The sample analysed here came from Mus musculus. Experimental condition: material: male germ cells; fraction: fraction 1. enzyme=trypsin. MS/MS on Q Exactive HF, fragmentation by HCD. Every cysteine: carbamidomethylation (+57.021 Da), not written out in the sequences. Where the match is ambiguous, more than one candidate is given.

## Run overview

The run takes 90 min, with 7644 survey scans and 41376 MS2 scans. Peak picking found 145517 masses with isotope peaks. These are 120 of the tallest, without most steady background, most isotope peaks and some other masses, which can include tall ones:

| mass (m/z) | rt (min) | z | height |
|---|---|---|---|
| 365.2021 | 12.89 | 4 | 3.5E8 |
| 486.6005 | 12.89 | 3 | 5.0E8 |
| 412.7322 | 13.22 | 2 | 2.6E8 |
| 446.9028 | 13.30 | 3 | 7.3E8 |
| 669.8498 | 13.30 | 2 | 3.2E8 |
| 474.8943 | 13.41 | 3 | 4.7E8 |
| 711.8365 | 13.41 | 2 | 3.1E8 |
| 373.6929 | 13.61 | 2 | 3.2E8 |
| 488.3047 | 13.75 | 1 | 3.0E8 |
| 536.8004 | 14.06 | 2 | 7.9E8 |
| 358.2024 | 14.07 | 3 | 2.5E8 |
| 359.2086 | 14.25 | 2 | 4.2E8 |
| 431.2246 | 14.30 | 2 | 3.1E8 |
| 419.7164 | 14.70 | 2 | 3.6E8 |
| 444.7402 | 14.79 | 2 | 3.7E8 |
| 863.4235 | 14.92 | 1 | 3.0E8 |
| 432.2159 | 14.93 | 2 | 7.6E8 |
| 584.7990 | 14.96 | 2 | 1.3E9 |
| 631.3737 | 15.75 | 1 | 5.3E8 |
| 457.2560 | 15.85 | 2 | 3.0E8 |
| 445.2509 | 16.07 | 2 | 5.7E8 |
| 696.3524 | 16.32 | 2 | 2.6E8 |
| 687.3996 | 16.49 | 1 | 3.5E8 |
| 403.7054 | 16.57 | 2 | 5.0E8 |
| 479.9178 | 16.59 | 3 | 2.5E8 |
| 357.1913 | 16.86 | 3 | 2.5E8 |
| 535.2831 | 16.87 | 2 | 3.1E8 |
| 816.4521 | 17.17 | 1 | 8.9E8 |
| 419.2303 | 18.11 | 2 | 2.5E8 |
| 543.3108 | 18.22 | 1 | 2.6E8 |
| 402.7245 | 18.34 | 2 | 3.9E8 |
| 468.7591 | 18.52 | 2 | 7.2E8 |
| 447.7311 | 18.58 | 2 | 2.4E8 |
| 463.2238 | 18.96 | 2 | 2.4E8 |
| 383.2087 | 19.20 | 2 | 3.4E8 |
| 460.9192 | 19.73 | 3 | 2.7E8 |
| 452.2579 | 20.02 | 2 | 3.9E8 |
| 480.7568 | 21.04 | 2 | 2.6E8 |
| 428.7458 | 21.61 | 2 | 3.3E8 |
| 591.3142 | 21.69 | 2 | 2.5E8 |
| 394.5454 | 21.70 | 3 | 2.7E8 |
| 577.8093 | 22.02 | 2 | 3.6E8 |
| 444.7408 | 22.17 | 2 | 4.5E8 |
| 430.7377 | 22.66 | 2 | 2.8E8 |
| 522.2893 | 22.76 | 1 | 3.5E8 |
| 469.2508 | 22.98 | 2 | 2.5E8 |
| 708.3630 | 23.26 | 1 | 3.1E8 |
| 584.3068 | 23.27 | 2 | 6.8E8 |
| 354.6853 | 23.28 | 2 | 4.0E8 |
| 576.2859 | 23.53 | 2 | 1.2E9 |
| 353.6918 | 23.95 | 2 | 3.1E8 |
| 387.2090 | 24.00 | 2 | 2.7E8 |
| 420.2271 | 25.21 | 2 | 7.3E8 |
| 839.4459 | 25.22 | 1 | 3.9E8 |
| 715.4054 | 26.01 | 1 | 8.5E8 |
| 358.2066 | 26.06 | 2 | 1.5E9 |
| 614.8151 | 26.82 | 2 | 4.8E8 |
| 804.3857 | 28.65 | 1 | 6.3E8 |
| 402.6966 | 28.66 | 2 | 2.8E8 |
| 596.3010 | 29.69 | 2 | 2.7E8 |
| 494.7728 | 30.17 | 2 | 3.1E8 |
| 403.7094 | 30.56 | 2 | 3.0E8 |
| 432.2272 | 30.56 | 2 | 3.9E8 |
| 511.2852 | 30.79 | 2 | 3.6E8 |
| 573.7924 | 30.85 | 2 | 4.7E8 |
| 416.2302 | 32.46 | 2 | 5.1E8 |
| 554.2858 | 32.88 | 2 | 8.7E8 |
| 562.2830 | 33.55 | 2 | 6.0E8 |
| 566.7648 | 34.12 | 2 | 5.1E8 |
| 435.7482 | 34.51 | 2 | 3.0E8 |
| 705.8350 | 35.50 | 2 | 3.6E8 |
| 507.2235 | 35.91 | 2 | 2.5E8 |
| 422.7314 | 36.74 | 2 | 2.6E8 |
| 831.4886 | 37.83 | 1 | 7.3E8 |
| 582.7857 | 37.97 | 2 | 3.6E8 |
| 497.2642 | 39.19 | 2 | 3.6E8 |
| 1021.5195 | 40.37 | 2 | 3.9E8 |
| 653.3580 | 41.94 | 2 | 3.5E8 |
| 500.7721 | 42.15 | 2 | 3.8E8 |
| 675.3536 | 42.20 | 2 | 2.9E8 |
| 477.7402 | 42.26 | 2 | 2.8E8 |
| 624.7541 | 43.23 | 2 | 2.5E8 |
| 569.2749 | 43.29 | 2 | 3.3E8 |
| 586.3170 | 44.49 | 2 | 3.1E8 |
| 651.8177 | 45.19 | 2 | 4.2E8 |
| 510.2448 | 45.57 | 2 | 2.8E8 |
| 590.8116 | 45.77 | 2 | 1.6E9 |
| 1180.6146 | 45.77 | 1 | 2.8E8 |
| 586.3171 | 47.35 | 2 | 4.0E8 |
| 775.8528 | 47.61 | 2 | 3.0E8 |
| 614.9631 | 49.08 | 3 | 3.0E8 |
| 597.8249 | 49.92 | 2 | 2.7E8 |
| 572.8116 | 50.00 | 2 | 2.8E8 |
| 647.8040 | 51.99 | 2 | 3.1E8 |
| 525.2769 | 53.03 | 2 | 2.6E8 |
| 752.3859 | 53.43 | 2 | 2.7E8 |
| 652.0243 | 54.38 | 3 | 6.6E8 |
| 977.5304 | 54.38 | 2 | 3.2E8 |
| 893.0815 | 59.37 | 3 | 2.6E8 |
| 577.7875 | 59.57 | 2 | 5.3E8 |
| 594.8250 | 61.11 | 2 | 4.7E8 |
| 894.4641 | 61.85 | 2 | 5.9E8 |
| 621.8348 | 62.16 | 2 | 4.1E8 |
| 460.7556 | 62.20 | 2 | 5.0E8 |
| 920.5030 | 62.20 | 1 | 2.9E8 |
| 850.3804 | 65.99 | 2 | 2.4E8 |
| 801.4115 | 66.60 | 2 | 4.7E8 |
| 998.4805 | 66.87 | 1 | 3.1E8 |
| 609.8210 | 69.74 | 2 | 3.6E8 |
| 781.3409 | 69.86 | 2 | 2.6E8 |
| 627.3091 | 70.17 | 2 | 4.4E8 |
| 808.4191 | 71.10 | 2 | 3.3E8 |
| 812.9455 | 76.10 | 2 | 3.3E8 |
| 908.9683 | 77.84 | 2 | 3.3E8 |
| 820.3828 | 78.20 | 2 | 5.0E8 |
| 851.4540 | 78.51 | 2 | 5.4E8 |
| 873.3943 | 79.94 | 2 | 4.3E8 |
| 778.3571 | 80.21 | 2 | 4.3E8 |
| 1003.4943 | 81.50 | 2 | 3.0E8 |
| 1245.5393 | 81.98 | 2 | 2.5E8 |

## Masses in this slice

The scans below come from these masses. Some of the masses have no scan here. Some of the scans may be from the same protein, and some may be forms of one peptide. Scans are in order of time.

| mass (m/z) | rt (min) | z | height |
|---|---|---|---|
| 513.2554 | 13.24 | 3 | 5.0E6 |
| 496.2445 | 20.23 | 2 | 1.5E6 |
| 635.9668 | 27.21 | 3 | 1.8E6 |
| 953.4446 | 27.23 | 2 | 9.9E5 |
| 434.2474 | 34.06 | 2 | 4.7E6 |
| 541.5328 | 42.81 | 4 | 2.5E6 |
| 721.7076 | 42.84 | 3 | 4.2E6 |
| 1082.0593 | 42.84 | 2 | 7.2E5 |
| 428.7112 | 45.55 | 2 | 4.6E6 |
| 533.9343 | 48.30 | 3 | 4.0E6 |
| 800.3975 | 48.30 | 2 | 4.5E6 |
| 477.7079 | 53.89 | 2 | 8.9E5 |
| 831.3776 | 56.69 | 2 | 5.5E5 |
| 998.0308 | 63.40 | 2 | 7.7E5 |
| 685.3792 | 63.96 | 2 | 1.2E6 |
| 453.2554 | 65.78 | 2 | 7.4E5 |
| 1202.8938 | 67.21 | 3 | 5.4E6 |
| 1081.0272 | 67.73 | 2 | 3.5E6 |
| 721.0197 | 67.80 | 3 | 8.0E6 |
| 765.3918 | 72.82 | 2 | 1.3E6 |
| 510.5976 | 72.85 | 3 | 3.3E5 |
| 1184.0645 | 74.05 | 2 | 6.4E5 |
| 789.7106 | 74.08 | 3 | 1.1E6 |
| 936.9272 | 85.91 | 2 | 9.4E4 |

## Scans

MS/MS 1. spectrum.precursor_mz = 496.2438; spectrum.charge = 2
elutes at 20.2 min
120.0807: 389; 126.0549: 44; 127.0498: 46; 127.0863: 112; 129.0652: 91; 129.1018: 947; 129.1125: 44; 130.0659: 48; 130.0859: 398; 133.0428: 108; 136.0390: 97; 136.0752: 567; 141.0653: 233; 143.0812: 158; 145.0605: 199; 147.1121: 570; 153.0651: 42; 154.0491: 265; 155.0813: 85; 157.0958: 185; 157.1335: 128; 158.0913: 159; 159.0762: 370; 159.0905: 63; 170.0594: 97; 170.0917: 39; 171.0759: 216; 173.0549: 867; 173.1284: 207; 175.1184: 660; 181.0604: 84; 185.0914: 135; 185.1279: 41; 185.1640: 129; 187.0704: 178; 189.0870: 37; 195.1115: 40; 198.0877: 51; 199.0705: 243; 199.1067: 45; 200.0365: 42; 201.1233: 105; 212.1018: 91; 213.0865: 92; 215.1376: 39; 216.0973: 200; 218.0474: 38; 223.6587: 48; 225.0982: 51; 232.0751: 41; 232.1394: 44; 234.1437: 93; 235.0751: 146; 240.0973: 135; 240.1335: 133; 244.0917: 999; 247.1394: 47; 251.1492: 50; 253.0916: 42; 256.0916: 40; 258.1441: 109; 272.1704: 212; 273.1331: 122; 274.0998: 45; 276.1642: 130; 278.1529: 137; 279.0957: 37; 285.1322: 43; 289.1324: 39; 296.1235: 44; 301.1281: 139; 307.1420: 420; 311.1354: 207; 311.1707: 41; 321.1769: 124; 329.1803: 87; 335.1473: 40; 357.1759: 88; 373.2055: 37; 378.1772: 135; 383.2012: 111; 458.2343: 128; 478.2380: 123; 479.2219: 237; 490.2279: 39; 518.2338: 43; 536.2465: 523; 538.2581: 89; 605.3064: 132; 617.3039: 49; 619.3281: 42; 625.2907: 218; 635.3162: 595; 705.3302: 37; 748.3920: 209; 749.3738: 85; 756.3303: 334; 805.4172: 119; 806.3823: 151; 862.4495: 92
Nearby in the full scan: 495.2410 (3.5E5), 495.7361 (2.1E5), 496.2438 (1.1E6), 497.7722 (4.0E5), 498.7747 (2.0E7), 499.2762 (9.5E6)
Peak identities: 129.1018 is y1-H2O, 130.0859 is y1-NH3, 133.0428 is imm C(cam), 145.0605 is a2, 147.1121 is y1, 173.0549 is b2, 216.0973 is a3, 240.1335 is VGT-H2O internal, 244.0917 is b3, 258.1441 is VGT internal, 289.1324 is y2-H2O, 307.1420 is y2, 329.1803 is a4, 357.1759 is b4, 378.1772 is y3, 479.2219 is y4, 518.2338 is y5-H2O, 536.2465 is y5, 617.3039 is y6-H2O, 635.3162 is y6, 748.3920 is y7
Putative IDs: {"DGAIVGTACK": "almost certain, 99%"}
Protein: Coronin-7 (Coro7, Q9D2V7)

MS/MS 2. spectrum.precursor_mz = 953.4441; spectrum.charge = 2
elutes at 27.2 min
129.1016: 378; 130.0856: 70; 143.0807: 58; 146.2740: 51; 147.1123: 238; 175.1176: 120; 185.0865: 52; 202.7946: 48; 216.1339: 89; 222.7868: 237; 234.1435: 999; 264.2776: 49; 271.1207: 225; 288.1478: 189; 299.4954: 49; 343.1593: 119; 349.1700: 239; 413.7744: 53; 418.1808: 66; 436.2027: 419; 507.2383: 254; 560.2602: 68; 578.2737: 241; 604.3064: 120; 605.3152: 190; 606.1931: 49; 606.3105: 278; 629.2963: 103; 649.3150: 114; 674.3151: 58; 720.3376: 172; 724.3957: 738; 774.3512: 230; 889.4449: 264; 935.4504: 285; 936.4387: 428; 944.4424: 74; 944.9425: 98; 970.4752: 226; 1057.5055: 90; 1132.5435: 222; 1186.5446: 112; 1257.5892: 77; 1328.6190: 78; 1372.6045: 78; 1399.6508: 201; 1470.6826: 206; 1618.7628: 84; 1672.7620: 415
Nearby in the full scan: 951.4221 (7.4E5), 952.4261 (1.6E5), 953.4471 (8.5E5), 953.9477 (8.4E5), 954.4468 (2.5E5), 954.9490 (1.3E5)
Peak identities: 129.1016 is y1-H2O, 130.0856 is y1-NH3, 143.0807 is AA internal, 147.1123 is y1, 216.1339 is y2-H2O, 234.1435 is y2, 271.1207 is b2-NH3, 288.1478 is b2, 343.1593 is EAAA internal, 349.1700 is y3, 436.2027 is y4, 507.2383 is y5, 560.2602 is y6-H2O, 578.2737 is y6, 629.2963 is b12++, 649.3150 is y7, 674.3151 is y14++, 774.3512 is b7, 944.4424 is p-H2O++, 944.9425 is p-NH3++, 970.4752 is b9, 1057.5055 is b10, 1132.5435 is y12, 1186.5446 is b11, 1257.5892 is b12, 1328.6190 is b13, 1399.6508 is b14, 1470.6826 is b15, 1618.7628 is y17, 1672.7620 is b17
Putative IDs: {"MRPSSNTPVSEAAAASDSK": "almost certain, 99%"}
Protein: Zinc finger protein 609 (Znf609, Q8BZ47)

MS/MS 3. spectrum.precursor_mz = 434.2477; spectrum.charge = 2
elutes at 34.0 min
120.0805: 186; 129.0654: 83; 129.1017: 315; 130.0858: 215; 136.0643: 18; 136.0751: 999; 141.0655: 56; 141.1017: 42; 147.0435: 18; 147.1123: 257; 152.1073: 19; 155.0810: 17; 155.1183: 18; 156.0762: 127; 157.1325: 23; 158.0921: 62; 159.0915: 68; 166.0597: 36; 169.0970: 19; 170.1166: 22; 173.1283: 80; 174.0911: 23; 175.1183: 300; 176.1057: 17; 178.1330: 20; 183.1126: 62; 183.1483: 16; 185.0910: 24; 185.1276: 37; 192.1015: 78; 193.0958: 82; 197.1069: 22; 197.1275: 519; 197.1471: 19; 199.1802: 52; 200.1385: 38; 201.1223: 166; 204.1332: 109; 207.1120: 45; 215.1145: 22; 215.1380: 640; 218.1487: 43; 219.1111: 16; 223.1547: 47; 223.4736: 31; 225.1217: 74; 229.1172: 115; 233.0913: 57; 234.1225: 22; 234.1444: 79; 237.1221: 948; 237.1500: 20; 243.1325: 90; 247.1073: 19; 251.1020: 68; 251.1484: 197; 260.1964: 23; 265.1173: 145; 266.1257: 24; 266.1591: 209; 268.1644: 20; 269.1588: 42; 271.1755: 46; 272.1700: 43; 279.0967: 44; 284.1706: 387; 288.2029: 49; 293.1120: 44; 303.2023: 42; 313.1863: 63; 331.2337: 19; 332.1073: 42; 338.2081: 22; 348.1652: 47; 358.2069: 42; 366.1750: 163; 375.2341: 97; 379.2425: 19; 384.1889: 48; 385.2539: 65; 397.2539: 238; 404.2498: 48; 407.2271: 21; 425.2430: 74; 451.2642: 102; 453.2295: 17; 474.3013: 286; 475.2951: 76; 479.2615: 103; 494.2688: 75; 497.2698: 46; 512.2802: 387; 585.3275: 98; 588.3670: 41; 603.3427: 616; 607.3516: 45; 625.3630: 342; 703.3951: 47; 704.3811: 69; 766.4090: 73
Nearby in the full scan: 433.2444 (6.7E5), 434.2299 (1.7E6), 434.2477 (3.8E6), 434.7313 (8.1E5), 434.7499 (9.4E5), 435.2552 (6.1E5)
Peak identities: 129.1017 is y1-H2O, 130.0858 is y1-NH3, 147.1123 is y1, 215.1380 is a2, 225.1217 is b2-H2O, 243.1325 is b2, 266.1591 is y2-H2O, 284.1706 is y2, 313.1863 is y5++, 338.2081 is b3-H2O, 366.1750 is DLH internal, 379.2425 is y3-H2O, 397.2539 is y3, 425.2430 is p-H2O++, 453.2295 is b4-H2O, 479.2615 is LDLH internal, 494.2688 is y4-H2O, 512.2802 is y4, 607.3516 is y5-H2O, 625.3630 is y5
Putative IDs: {"ELLDLHK": "almost certain, 98%"}
Protein: Sister chromatid cohesion protein PDS5 homolog A (Pds5a, Q6A026)
Likely co-fragmented peptide: TYEVSLR, 2+, precursor 434.23. Ions: 175.1183 is y1, 265.1173 is b2, 288.2029 is y2, 375.2341 is y3, 474.3013 is y4, 603.3427 is y5, 766.4090 is y6

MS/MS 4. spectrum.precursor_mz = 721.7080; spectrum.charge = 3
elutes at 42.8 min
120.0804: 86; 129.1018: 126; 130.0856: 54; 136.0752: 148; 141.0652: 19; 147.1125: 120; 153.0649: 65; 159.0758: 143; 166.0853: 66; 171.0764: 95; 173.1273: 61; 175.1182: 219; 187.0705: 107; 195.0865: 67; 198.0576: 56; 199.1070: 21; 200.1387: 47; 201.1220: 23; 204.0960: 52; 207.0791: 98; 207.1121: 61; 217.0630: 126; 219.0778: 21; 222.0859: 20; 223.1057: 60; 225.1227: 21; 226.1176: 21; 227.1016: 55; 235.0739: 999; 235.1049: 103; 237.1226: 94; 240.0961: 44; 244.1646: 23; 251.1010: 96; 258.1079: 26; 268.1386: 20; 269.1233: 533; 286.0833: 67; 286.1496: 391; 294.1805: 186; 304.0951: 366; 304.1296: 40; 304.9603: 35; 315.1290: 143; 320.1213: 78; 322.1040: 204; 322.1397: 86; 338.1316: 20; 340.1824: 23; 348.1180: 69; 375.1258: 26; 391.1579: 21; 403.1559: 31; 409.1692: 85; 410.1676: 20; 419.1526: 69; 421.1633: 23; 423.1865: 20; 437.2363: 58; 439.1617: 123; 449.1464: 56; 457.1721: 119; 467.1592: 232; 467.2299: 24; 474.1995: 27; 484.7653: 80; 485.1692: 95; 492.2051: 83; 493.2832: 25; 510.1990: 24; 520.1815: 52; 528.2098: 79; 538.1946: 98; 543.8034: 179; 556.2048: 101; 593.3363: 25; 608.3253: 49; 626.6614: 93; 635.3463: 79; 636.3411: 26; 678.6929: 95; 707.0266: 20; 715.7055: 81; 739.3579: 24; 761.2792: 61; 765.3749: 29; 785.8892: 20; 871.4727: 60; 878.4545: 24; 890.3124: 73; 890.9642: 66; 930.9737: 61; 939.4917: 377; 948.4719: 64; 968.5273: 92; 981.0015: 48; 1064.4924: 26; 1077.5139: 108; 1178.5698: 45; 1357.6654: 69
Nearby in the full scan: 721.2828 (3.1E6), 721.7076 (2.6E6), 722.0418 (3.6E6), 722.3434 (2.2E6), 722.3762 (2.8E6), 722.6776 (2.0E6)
Peak identities: 136.0752 is imm Y, 175.1182 is y1, 268.1386 is b2-H2O, 269.1233 is b2-NH3, 286.1496 is b2, 340.1824 is PIE internal, 437.2363 is PPIE internal, 484.7653 is y8-NH3++, 493.2832 is y8++, 543.8034 is y9++, 593.3363 is b5, 608.3253 is y10++, 626.6614 is y16+++, 635.3463 is y5, 678.6929 is y17+++, 715.7055 is p-H2O+++, 785.8892 is y13++, 871.4727 is y7-NH3, 890.9642 is y15++, 930.9737 is y16-NH3++, 939.4917 is y16++, 948.4719 is b8, 968.5273 is y8-NH3, 1077.5139 is b9, 1178.5698 is b10
Putative IDs: {"ERPPIEPEETPPRPSLYR": "highly likely, 90%"}
Protein: Acylglycerol kinase, mitochondrial (Agk, Q9ESW4)
Likely co-fragmented peptide: DAQVQEHPSASHLENIDFK, 3+, precursor 722.34. Ions: 147.1125 is y1, 187.0705 is b2, 294.1805 is y2, 315.1290 is b3, 765.3749 is y6, 878.4545 is y7, 1357.6654 is y12

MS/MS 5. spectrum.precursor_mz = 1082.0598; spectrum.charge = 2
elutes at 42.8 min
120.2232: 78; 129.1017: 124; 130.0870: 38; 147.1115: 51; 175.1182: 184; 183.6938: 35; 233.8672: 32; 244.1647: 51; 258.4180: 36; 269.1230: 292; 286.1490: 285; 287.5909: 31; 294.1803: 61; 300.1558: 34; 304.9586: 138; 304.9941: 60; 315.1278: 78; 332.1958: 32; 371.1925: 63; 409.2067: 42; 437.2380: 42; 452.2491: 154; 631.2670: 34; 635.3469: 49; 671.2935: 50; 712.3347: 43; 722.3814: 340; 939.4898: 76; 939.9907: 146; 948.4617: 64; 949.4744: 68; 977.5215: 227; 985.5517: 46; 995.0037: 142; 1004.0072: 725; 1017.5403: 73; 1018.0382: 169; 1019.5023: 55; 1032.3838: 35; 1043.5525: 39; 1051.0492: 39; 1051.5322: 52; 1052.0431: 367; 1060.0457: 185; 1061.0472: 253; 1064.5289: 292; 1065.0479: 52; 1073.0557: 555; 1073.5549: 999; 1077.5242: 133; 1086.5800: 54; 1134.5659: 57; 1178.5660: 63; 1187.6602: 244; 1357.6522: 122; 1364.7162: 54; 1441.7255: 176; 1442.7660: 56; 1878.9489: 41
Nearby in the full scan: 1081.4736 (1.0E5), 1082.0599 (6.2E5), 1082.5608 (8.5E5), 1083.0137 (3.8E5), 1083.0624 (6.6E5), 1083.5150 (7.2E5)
The same neutral mass as scan 4, at another charge and at about the same time. The peaks in common include that scan's b2, b8, b9, b10, y1, y5 and y16++.
Peak identities: 175.1182 is y1, 269.1230 is b2-NH3, 286.1490 is b2, 437.2380 is PPIE internal, 635.3469 is y5, 722.3814 is b6, 939.4898 is y16++, 939.9907 is y16++ isotope, 948.4617 is b8, 985.5517 is y8, 995.0037 is b17++, 1017.5403 is y17++, 1018.0382 is y17++ isotope, 1073.0557 is p-H2O++, 1073.5549 is p-NH3++, 1077.5242 is b9, 1178.5660 is b10, 1441.7255 is y12
Putative IDs: {"ERPPIEPEETPPRPSLYR": "highly likely, 90%"}
Protein: Acylglycerol kinase, mitochondrial (Agk, Q9ESW4)

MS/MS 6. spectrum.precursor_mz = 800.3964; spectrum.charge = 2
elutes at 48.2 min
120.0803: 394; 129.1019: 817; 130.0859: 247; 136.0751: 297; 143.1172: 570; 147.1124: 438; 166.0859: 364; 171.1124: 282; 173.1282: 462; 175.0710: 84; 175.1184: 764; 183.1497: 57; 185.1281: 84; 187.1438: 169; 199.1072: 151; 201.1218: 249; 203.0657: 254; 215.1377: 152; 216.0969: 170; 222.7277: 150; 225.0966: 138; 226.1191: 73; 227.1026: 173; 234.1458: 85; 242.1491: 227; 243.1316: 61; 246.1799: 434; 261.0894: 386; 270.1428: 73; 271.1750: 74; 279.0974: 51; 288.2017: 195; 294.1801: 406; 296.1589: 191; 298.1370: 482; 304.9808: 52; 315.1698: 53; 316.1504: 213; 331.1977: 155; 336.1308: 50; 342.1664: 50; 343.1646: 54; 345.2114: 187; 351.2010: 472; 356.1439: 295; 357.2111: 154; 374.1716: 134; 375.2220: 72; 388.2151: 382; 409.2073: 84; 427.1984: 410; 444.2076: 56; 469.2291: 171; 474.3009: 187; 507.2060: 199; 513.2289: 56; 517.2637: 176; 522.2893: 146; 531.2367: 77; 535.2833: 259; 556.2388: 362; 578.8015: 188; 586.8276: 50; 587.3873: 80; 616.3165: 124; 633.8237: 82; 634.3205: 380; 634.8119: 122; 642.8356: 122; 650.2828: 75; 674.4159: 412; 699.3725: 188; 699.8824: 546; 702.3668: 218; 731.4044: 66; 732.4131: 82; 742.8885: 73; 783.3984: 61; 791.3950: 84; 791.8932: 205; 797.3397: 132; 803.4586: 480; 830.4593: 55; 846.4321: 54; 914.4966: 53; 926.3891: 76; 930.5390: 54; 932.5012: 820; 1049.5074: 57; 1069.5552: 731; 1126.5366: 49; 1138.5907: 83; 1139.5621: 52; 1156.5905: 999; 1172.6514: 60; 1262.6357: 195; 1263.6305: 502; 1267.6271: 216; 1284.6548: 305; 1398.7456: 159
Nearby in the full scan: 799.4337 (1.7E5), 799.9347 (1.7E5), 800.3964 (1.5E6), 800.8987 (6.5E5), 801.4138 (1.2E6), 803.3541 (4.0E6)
Peak identities: 175.0710 is a2, 175.1184 is y1, 203.0657 is b2, 271.1750 is y2-NH3, 288.2017 is y2, 298.1370 is b3-H2O, 316.1504 is b3, 444.2076 is b4, 474.3009 is y4, 507.2060 is b9++, 513.2289 is b5-H2O, 531.2367 is b5, 535.2833 is y9++, 578.8015 is y10++, 587.3873 is y5, 633.8237 is y11-H2O++, 634.3205 is y11-NH3++, 642.8356 is y11++, 650.2828 is b6-H2O, 674.4159 is y6, 699.3725 is y12++, 742.8885 is y13++, 791.3950 is p-H2O++, 791.8932 is p-NH3++, 797.3397 is b7, 803.4586 is y7, 914.4966 is y8-H2O, 926.3891 is b8, 932.5012 is y8, 1069.5552 is y9, 1138.5907 is y10-H2O, 1139.5621 is y10-NH3, 1156.5905 is y10, 1267.6271 is y11-NH3, 1284.6548 is y11
Putative IDs: {"DSIQSHEESLSVLR": "almost certain, 99%"}
Protein: Fanconi anemia group I protein homolog (Fanci, Q8K368)

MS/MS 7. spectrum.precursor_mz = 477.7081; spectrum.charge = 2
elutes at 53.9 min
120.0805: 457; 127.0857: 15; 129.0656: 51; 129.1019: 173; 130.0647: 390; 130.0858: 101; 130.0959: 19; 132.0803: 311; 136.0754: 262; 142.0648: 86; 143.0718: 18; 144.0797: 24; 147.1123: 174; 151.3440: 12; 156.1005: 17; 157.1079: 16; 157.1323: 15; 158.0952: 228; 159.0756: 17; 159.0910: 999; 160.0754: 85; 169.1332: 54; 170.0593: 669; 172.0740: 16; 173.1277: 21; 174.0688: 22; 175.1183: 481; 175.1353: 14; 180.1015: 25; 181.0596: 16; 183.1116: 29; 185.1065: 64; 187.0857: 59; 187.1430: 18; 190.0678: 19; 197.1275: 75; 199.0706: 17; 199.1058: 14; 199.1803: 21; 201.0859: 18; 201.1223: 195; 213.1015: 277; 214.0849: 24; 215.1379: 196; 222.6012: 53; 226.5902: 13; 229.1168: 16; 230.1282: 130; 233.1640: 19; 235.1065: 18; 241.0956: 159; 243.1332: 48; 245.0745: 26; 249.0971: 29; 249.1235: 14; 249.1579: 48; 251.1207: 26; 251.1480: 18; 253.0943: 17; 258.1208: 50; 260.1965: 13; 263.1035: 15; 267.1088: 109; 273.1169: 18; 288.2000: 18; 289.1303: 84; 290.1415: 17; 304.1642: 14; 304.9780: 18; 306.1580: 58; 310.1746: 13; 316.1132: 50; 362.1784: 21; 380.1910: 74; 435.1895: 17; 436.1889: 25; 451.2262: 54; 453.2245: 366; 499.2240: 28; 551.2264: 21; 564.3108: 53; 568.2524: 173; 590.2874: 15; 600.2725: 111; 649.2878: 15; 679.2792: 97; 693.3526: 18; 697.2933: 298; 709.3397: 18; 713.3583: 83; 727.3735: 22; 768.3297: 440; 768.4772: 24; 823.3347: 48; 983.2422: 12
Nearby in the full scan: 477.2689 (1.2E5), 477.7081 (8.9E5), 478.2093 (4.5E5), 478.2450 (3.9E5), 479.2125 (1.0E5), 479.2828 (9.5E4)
Peak identities: 120.0805 is imm F, 157.1079 is y1-H2O, 159.0910 is imm W, 175.1183 is y1, 201.0859 is AE internal, 230.1282 is a2, 235.1065 is DF-CO internal, 245.0745 is ED internal, 258.1208 is b2, 263.1035 is DF internal, 289.1303 is y2-NH3, 306.1580 is y2, 316.1132 is AED internal, 453.2245 is y3, 551.2264 is y4-NH3, 568.2524 is y4, 679.2792 is y5-H2O, 697.2933 is y5, 768.3297 is y6
Putative IDs: {"WAEDFMR": "almost certain, 99%"}
Protein: DNA replication ATP-dependent helicase/nuclease DNA2 (Dna2, Q6ZQJ5)

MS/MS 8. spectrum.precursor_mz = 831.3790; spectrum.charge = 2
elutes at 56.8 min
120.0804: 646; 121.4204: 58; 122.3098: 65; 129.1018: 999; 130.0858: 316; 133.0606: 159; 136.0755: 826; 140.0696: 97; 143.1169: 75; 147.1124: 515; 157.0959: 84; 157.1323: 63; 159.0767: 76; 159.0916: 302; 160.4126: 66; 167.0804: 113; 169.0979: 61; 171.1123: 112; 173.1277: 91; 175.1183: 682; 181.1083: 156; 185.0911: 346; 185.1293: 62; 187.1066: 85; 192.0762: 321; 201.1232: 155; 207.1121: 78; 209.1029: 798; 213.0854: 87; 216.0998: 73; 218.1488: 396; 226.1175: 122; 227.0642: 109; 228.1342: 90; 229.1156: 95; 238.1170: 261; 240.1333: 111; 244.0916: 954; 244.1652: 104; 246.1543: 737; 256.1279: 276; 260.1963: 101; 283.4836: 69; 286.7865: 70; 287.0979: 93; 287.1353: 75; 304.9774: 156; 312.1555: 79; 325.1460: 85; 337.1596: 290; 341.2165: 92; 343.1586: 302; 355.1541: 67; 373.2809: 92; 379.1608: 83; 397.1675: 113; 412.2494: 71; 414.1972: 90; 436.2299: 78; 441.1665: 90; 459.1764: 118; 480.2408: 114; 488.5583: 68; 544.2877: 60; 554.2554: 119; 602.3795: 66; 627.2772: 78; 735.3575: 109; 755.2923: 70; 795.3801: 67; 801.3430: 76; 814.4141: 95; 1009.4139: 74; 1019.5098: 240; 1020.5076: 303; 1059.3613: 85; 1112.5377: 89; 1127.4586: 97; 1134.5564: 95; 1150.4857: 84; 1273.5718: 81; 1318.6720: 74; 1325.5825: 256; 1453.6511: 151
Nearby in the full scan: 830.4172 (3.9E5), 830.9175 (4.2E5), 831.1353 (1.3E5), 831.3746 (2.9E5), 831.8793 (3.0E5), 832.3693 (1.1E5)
Peak identities: 120.0804 is imm F, 129.1018 is y1-H2O, 130.0858 is y1-NH3, 136.0755 is imm Y, 147.1124 is y1, 181.1083 is a2, 201.1232 is y2-NH3, 209.1029 is b2, 218.1488 is y2, 337.1596 is b3, 436.2299 is b4, 801.3430 is b7, 1127.4586 is y9, 1150.4857 is b10, 1325.5825 is y11, 1453.6511 is y12
Putative IDs: {"AHQVVEDGYEFFAK with a sodium ion in place of a proton (+21.982 Da) (unlocalised)": "highly likely, 90%"}
Protein: Serine/threonine-protein phosphatase PP1-beta catalytic subunit (Ppp1cb, P62141) (or a close relative)

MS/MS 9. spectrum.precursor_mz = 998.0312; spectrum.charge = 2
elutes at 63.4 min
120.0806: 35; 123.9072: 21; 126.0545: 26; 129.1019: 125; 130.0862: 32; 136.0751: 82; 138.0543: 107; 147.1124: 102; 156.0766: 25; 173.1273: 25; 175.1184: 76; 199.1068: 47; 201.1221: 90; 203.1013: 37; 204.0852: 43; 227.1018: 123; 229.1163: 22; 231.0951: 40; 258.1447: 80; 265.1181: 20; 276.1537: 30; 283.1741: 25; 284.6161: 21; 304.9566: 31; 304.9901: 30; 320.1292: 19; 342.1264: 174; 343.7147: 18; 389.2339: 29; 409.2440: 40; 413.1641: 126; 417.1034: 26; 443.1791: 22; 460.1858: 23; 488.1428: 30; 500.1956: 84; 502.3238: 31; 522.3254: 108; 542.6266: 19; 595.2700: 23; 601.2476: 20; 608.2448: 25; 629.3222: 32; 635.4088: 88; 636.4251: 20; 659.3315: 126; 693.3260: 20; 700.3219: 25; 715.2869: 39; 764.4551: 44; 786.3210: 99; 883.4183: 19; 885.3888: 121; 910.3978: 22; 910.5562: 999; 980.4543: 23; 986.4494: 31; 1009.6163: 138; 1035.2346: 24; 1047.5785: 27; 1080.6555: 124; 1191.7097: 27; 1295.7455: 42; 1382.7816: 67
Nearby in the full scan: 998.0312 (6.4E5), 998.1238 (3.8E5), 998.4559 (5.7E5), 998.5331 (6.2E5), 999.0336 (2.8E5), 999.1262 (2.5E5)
Peak identities: 129.1019 is y1-H2O, 130.0862 is y1-NH3, 147.1124 is y1, 173.1273 is a2, 199.1068 is TP internal, 201.1221 is b2, 227.1018 is PE internal, 258.1447 is y2-H2O, 276.1537 is y2, 342.1264 is PED internal, 389.2339 is y3, 409.2440 is PPTL internal, 413.1641 is PEDA internal, 500.1956 is PEDAS internal, 502.3238 is y4, 522.3254 is PPTLL internal, 595.2700 is b6-H2O, 635.4088 is PPTLLI internal, 700.3219 is b7, 910.5562 is y8, 986.4494 is b10, 1009.6163 is y9, 1080.6555 is y10, 1191.7097 is y11-NH3, 1295.7455 is y12, 1382.7816 is y13
Putative IDs: {"VTPEDASSQAVPPTLLIEK": "almost certain, 99%"}
Protein: Fanconi anemia group I protein homolog (Fanci, Q8K368)

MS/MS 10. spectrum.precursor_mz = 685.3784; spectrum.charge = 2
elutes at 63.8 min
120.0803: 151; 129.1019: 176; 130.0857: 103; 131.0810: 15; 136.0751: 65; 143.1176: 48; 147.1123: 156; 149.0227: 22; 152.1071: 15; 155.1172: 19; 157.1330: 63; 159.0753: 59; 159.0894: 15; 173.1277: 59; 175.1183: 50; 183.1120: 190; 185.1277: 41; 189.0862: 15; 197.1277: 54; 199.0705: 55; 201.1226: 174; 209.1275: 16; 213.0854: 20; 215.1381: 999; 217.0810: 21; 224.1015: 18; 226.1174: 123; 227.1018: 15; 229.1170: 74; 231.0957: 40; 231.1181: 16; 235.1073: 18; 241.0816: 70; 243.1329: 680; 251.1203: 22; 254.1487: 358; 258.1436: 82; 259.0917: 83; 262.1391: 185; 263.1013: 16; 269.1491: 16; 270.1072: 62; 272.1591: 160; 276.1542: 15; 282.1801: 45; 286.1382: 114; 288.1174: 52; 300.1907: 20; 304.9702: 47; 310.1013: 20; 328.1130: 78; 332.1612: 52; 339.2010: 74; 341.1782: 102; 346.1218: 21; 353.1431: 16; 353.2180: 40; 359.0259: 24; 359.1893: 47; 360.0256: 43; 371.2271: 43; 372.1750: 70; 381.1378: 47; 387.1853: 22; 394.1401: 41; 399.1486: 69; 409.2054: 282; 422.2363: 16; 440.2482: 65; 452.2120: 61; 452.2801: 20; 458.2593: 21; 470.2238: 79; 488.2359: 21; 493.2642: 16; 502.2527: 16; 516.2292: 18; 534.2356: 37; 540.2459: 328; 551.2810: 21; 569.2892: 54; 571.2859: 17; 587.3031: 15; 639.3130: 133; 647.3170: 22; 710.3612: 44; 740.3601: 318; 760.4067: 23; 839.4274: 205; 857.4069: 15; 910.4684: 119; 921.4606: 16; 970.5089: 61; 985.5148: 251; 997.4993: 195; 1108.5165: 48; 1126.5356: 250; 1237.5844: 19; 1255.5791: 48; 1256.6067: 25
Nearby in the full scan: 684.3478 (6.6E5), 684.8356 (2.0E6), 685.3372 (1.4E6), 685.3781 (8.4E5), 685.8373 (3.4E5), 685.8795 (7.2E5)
Peak identities: 129.1019 is y1-H2O, 130.0857 is y1-NH3, 147.1123 is y1, 173.1277 is a2, 183.1120 is b2-H2O, 201.1226 is b2, 254.1487 is b3-H2O, 258.1436 is y2-H2O, 272.1591 is b3, 276.1542 is y2, 387.1853 is y3-H2O, 493.2642 is y8++, 516.2292 is y4-H2O, 534.2356 is y4, 647.3170 is y5, 760.4067 is y6, 985.5148 is y8
Putative IDs: {"LSALPQIIEEEK": "almost certain, 99%"}
Protein: DNA replication ATP-dependent helicase/nuclease DNA2 (Dna2, Q6ZQJ5)
Likely co-fragmented peptide: LEESAVTVMFDK, 2+, precursor 684.84. Ions: 243.1329 is b2, 262.1391 is y2, 372.1750 is b3, 409.2054 is y3, 540.2459 is y4, 639.3130 is y5, 740.3601 is y6, 839.4274 is y7, 910.4684 is y8, 997.4993 is y9, 1126.5356 is y10, 1255.5791 is y11

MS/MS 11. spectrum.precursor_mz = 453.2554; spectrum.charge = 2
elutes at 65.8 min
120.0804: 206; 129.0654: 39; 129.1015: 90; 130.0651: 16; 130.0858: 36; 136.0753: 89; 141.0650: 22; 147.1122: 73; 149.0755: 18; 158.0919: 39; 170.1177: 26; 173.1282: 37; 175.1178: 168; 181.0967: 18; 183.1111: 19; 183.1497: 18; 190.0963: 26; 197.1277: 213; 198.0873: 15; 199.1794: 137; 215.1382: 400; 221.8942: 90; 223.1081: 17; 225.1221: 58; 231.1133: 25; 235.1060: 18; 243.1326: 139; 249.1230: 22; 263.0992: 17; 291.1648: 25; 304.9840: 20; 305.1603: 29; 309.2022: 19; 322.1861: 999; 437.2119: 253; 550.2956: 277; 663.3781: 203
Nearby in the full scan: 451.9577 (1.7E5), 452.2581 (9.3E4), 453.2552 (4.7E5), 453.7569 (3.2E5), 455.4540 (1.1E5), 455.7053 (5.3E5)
Peak identities: 120.0804 is imm F, 158.0919 is y1-NH3, 175.1178 is y1, 215.1382 is a2, 225.1221 is b2-H2O, 235.1060 is DF-CO internal, 243.1326 is b2, 263.0992 is DF internal, 305.1603 is y2-NH3, 322.1861 is y2, 437.2119 is y3, 550.2956 is y4, 663.3781 is y5
Putative IDs: {"ELIIDFR": "almost certain, 99%"}
Protein: DNA replication ATP-dependent helicase/nuclease DNA2 (Dna2, Q6ZQJ5)

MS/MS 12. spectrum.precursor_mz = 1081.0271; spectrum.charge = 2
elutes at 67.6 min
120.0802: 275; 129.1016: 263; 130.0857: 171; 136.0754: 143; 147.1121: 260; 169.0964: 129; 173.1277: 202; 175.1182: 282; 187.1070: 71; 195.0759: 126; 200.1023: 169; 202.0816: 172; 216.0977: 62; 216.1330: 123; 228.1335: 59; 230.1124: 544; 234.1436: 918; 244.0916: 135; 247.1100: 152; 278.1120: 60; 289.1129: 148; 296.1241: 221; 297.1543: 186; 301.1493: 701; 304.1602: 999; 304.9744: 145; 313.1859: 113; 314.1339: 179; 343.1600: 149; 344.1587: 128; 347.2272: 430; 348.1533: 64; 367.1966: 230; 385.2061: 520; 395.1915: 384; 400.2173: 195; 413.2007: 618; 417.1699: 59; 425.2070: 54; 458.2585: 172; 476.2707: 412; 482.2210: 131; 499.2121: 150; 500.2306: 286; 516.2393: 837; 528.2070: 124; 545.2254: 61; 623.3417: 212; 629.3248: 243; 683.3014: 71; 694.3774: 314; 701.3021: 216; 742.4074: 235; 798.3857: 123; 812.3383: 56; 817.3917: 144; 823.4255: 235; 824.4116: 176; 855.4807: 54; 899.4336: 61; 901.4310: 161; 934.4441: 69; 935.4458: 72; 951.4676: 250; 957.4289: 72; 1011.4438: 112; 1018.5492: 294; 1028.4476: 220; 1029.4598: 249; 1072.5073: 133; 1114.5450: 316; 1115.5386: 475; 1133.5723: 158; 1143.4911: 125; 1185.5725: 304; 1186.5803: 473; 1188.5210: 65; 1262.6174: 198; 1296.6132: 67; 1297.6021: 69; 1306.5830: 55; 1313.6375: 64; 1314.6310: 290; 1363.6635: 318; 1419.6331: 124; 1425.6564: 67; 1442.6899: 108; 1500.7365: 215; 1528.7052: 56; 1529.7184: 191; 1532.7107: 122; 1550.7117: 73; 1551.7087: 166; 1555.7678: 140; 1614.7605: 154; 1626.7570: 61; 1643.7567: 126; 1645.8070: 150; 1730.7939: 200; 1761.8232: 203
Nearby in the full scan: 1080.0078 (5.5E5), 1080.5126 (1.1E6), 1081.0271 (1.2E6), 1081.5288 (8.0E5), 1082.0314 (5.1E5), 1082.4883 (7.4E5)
Peak identities: 120.0802 is imm F, 136.0754 is imm Y, 175.1182 is y1, 230.1124 is b2, 301.1493 is b3, 304.1602 is y2, 400.2173 is b4, 499.2121 is y4-NH3, 516.2393 is y4, 629.3248 is y5, 742.4074 is y6, 798.3857 is b7, 823.4255 is b14++, 855.4807 is y7, 899.4336 is b8, 1011.4438 is b9-NH3, 1018.5492 is y8, 1072.5073 is p-NH3++, 1133.5723 is y9, 1143.4911 is b10, 1262.6174 is y10, 1306.5830 is b11, 1363.6635 is y11, 1419.6331 is b12, 1500.7365 is y12, 1532.7107 is b13, 1614.7605 is y13, 1645.8070 is b14, 1761.8232 is y14
Putative IDs: {"TQAVFNHTEDYILLPDER": "almost certain, 99%"}
Protein: Cleavage stimulation factor subunit 1 (Cstf1, Q99LC2)

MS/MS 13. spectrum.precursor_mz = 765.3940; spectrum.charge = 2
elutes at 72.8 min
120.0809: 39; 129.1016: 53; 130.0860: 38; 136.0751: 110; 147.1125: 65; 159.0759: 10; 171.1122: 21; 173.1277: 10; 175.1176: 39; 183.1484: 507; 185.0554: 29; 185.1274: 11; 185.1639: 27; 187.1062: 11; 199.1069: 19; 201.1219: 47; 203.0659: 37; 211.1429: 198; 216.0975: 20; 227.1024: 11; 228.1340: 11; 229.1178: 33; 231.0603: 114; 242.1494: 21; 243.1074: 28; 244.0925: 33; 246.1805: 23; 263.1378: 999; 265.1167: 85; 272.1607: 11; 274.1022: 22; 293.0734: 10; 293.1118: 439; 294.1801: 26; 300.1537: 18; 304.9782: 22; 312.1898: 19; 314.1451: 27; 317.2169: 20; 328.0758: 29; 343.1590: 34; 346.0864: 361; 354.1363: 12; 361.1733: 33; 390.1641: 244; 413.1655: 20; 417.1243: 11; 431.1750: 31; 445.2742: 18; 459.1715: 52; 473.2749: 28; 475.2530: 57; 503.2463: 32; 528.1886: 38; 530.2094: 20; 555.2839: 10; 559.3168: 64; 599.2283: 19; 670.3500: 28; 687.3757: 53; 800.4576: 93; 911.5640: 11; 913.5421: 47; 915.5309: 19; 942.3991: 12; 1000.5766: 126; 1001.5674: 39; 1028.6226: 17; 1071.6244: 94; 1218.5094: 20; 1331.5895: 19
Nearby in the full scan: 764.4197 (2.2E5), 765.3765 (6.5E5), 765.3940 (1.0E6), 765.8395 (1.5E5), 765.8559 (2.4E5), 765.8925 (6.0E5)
Peak identities: 129.1016 is y1-H2O, 130.0860 is y1-NH3, 147.1125 is y1, 203.0659 is a2, 231.0603 is b2, 246.1805 is y2, 272.1607 is LAS internal, 300.1537 is DLA internal, 314.1451 is NQA internal, 317.2169 is y3, 328.0758 is b3-H2O, 346.0864 is b3, 431.1750 is a4, 445.2742 is y4, 459.1715 is b4, 530.2094 is b5, 559.3168 is y5, 599.2283 is b6-H2O, 670.3500 is y6-NH3, 687.3757 is y6, 800.4576 is y7, 913.5421 is y8, 1000.5766 is y9
Putative IDs: {"DDDLASLLQNQAVK": "highly likely, 90%"}
Protein: Fanconi anemia group I protein homolog (Fanci, Q8K368)

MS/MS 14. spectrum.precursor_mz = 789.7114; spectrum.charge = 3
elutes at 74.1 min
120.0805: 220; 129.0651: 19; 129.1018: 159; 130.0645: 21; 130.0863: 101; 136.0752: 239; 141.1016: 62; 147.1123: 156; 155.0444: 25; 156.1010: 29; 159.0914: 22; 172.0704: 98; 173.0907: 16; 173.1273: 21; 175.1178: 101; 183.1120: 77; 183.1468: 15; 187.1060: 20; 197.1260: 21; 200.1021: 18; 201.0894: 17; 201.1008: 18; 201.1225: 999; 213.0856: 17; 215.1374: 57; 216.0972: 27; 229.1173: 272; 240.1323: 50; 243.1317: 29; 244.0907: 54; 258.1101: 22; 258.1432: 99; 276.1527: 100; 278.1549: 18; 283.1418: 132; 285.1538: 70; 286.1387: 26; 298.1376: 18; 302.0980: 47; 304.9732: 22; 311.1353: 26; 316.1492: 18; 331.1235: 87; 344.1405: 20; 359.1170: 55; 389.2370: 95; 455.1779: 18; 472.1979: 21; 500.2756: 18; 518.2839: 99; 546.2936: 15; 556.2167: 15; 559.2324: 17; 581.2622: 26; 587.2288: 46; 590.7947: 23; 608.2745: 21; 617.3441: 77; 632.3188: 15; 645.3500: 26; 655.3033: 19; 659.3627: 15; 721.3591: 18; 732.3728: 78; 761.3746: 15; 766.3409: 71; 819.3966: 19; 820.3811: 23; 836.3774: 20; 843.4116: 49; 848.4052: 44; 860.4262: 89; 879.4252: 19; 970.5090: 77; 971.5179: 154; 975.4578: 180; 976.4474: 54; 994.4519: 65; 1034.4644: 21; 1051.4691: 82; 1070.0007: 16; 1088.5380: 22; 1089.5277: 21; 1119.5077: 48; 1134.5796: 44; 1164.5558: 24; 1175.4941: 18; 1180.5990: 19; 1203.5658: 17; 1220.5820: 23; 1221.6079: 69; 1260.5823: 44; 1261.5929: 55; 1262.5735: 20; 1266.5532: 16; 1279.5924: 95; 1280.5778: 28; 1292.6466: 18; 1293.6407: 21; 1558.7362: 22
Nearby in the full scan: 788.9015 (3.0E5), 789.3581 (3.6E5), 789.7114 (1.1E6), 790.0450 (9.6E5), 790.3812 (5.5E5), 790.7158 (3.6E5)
Peak identities: 129.1018 is y1-H2O, 130.0863 is y1-NH3, 147.1123 is y1, 201.1225 is a2, 215.1374 is EI-CO internal, 216.0972 is SQ internal, 229.1173 is b2, 243.1317 is EI internal, 244.0907 is QD internal, 258.1432 is y2-H2O, 276.1527 is y2, 286.1387 is LGD internal, 298.1376 is b3-H2O, 316.1492 is b3, 331.1235 is SQD internal, 344.1405 is DID internal, 359.1170 is DQD internal, 389.2370 is y3, 472.1979 is DIDQ internal, 500.2756 is y4-H2O, 518.2839 is y4, 559.2324 is b5, 617.3441 is y5, 732.3728 is y6, 843.4116 is y7-NH3, 848.4052 is y15++, 860.4262 is y7, 975.4578 is y8, 976.4474 is b9-H2O, 994.4519 is b9, 1070.0007 is y19++, 1088.5380 is y9, 1089.5277 is b10-H2O, 1164.5558 is b11, 1203.5658 is y10, 1260.5823 is y11, 1261.5929 is b12-H2O, 1262.5735 is b12-NH3, 1279.5924 is b12, 1558.7362 is y14
Putative IDs: {"DLSQDIHGQLGDIDQDVEIEK": "almost certain, 99%"}
Protein: Fanconi anemia group I protein homolog (Fanci, Q8K368)

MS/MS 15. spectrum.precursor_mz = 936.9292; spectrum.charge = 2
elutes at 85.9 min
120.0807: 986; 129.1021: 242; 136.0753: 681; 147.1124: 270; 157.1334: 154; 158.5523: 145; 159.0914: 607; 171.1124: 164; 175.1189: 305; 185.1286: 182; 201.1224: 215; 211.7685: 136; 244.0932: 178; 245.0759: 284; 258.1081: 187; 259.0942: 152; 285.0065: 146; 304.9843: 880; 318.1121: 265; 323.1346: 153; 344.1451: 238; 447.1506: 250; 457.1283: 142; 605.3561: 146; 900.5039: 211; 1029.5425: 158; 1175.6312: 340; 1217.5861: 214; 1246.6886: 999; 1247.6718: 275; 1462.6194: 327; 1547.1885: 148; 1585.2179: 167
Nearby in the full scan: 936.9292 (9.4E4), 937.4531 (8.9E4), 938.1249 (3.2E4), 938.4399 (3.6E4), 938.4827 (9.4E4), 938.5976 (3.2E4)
Peak identities: nothing assigned
Putative IDs: unassigned

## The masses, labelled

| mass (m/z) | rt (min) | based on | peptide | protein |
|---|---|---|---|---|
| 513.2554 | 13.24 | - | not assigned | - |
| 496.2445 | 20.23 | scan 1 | DGAIVGTACK | Coro7 |
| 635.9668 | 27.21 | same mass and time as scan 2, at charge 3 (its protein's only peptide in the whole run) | MRPSSNTPVSEAAAASDSK | Znf609 (rests on one peptide) |
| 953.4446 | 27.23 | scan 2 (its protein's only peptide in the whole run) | MRPSSNTPVSEAAAASDSK | Znf609 (rests on one peptide) |
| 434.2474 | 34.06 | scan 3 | ELLDLHK | Pds5a |
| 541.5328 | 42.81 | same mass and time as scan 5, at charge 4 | ERPPIEPEETPPRPSLYR | Agk |
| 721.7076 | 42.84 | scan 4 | ERPPIEPEETPPRPSLYR | Agk |
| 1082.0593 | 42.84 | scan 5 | ERPPIEPEETPPRPSLYR | Agk |
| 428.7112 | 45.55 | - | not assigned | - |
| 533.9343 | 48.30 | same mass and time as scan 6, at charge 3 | DSIQSHEESLSVLR | Fanci |
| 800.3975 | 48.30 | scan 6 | DSIQSHEESLSVLR | Fanci |
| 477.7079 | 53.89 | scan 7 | WAEDFMR | Dna2 |
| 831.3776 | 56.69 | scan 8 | AHQVVEDGYEFFAK, carrying a sodium ion in place of a proton (+21.982 Da) at an undetermined site | Ppp1cb (or a close relative) |
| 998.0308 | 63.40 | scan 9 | VTPEDASSQAVPPTLLIEK | Fanci |
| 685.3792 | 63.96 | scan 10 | LSALPQIIEEEK | Dna2 |
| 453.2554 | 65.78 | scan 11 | ELIIDFR | Dna2 |
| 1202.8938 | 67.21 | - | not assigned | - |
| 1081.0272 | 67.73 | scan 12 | TQAVFNHTEDYILLPDER | Cstf1 |
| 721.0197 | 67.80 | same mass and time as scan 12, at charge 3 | TQAVFNHTEDYILLPDER | Cstf1 |
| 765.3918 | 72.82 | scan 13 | DDDLASLLQNQAVK | Fanci |
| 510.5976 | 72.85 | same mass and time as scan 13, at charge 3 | DDDLASLLQNQAVK | Fanci |
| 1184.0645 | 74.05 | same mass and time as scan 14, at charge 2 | DLSQDIHGQLGDIDQDVEIEK | Fanci |
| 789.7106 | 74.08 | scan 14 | DLSQDIHGQLGDIDQDVEIEK | Fanci |
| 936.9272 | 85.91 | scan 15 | not assigned | - |

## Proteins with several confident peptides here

- Scans 6, 9, 13 and 14: 4 peptides of Fanconi anemia group I protein homolog (Fanci, Q8K368). These scans cover residues 26-39, 819-832, 1044-1064 and 1115-1133 of its 1330 residues.
- Scans 7, 10 and 11: 3 peptides of DNA replication ATP-dependent helicase/nuclease DNA2 (Dna2, Q6ZQJ5). These scans cover residues 221-227, 381-392 and 594-600 of its 1062 residues.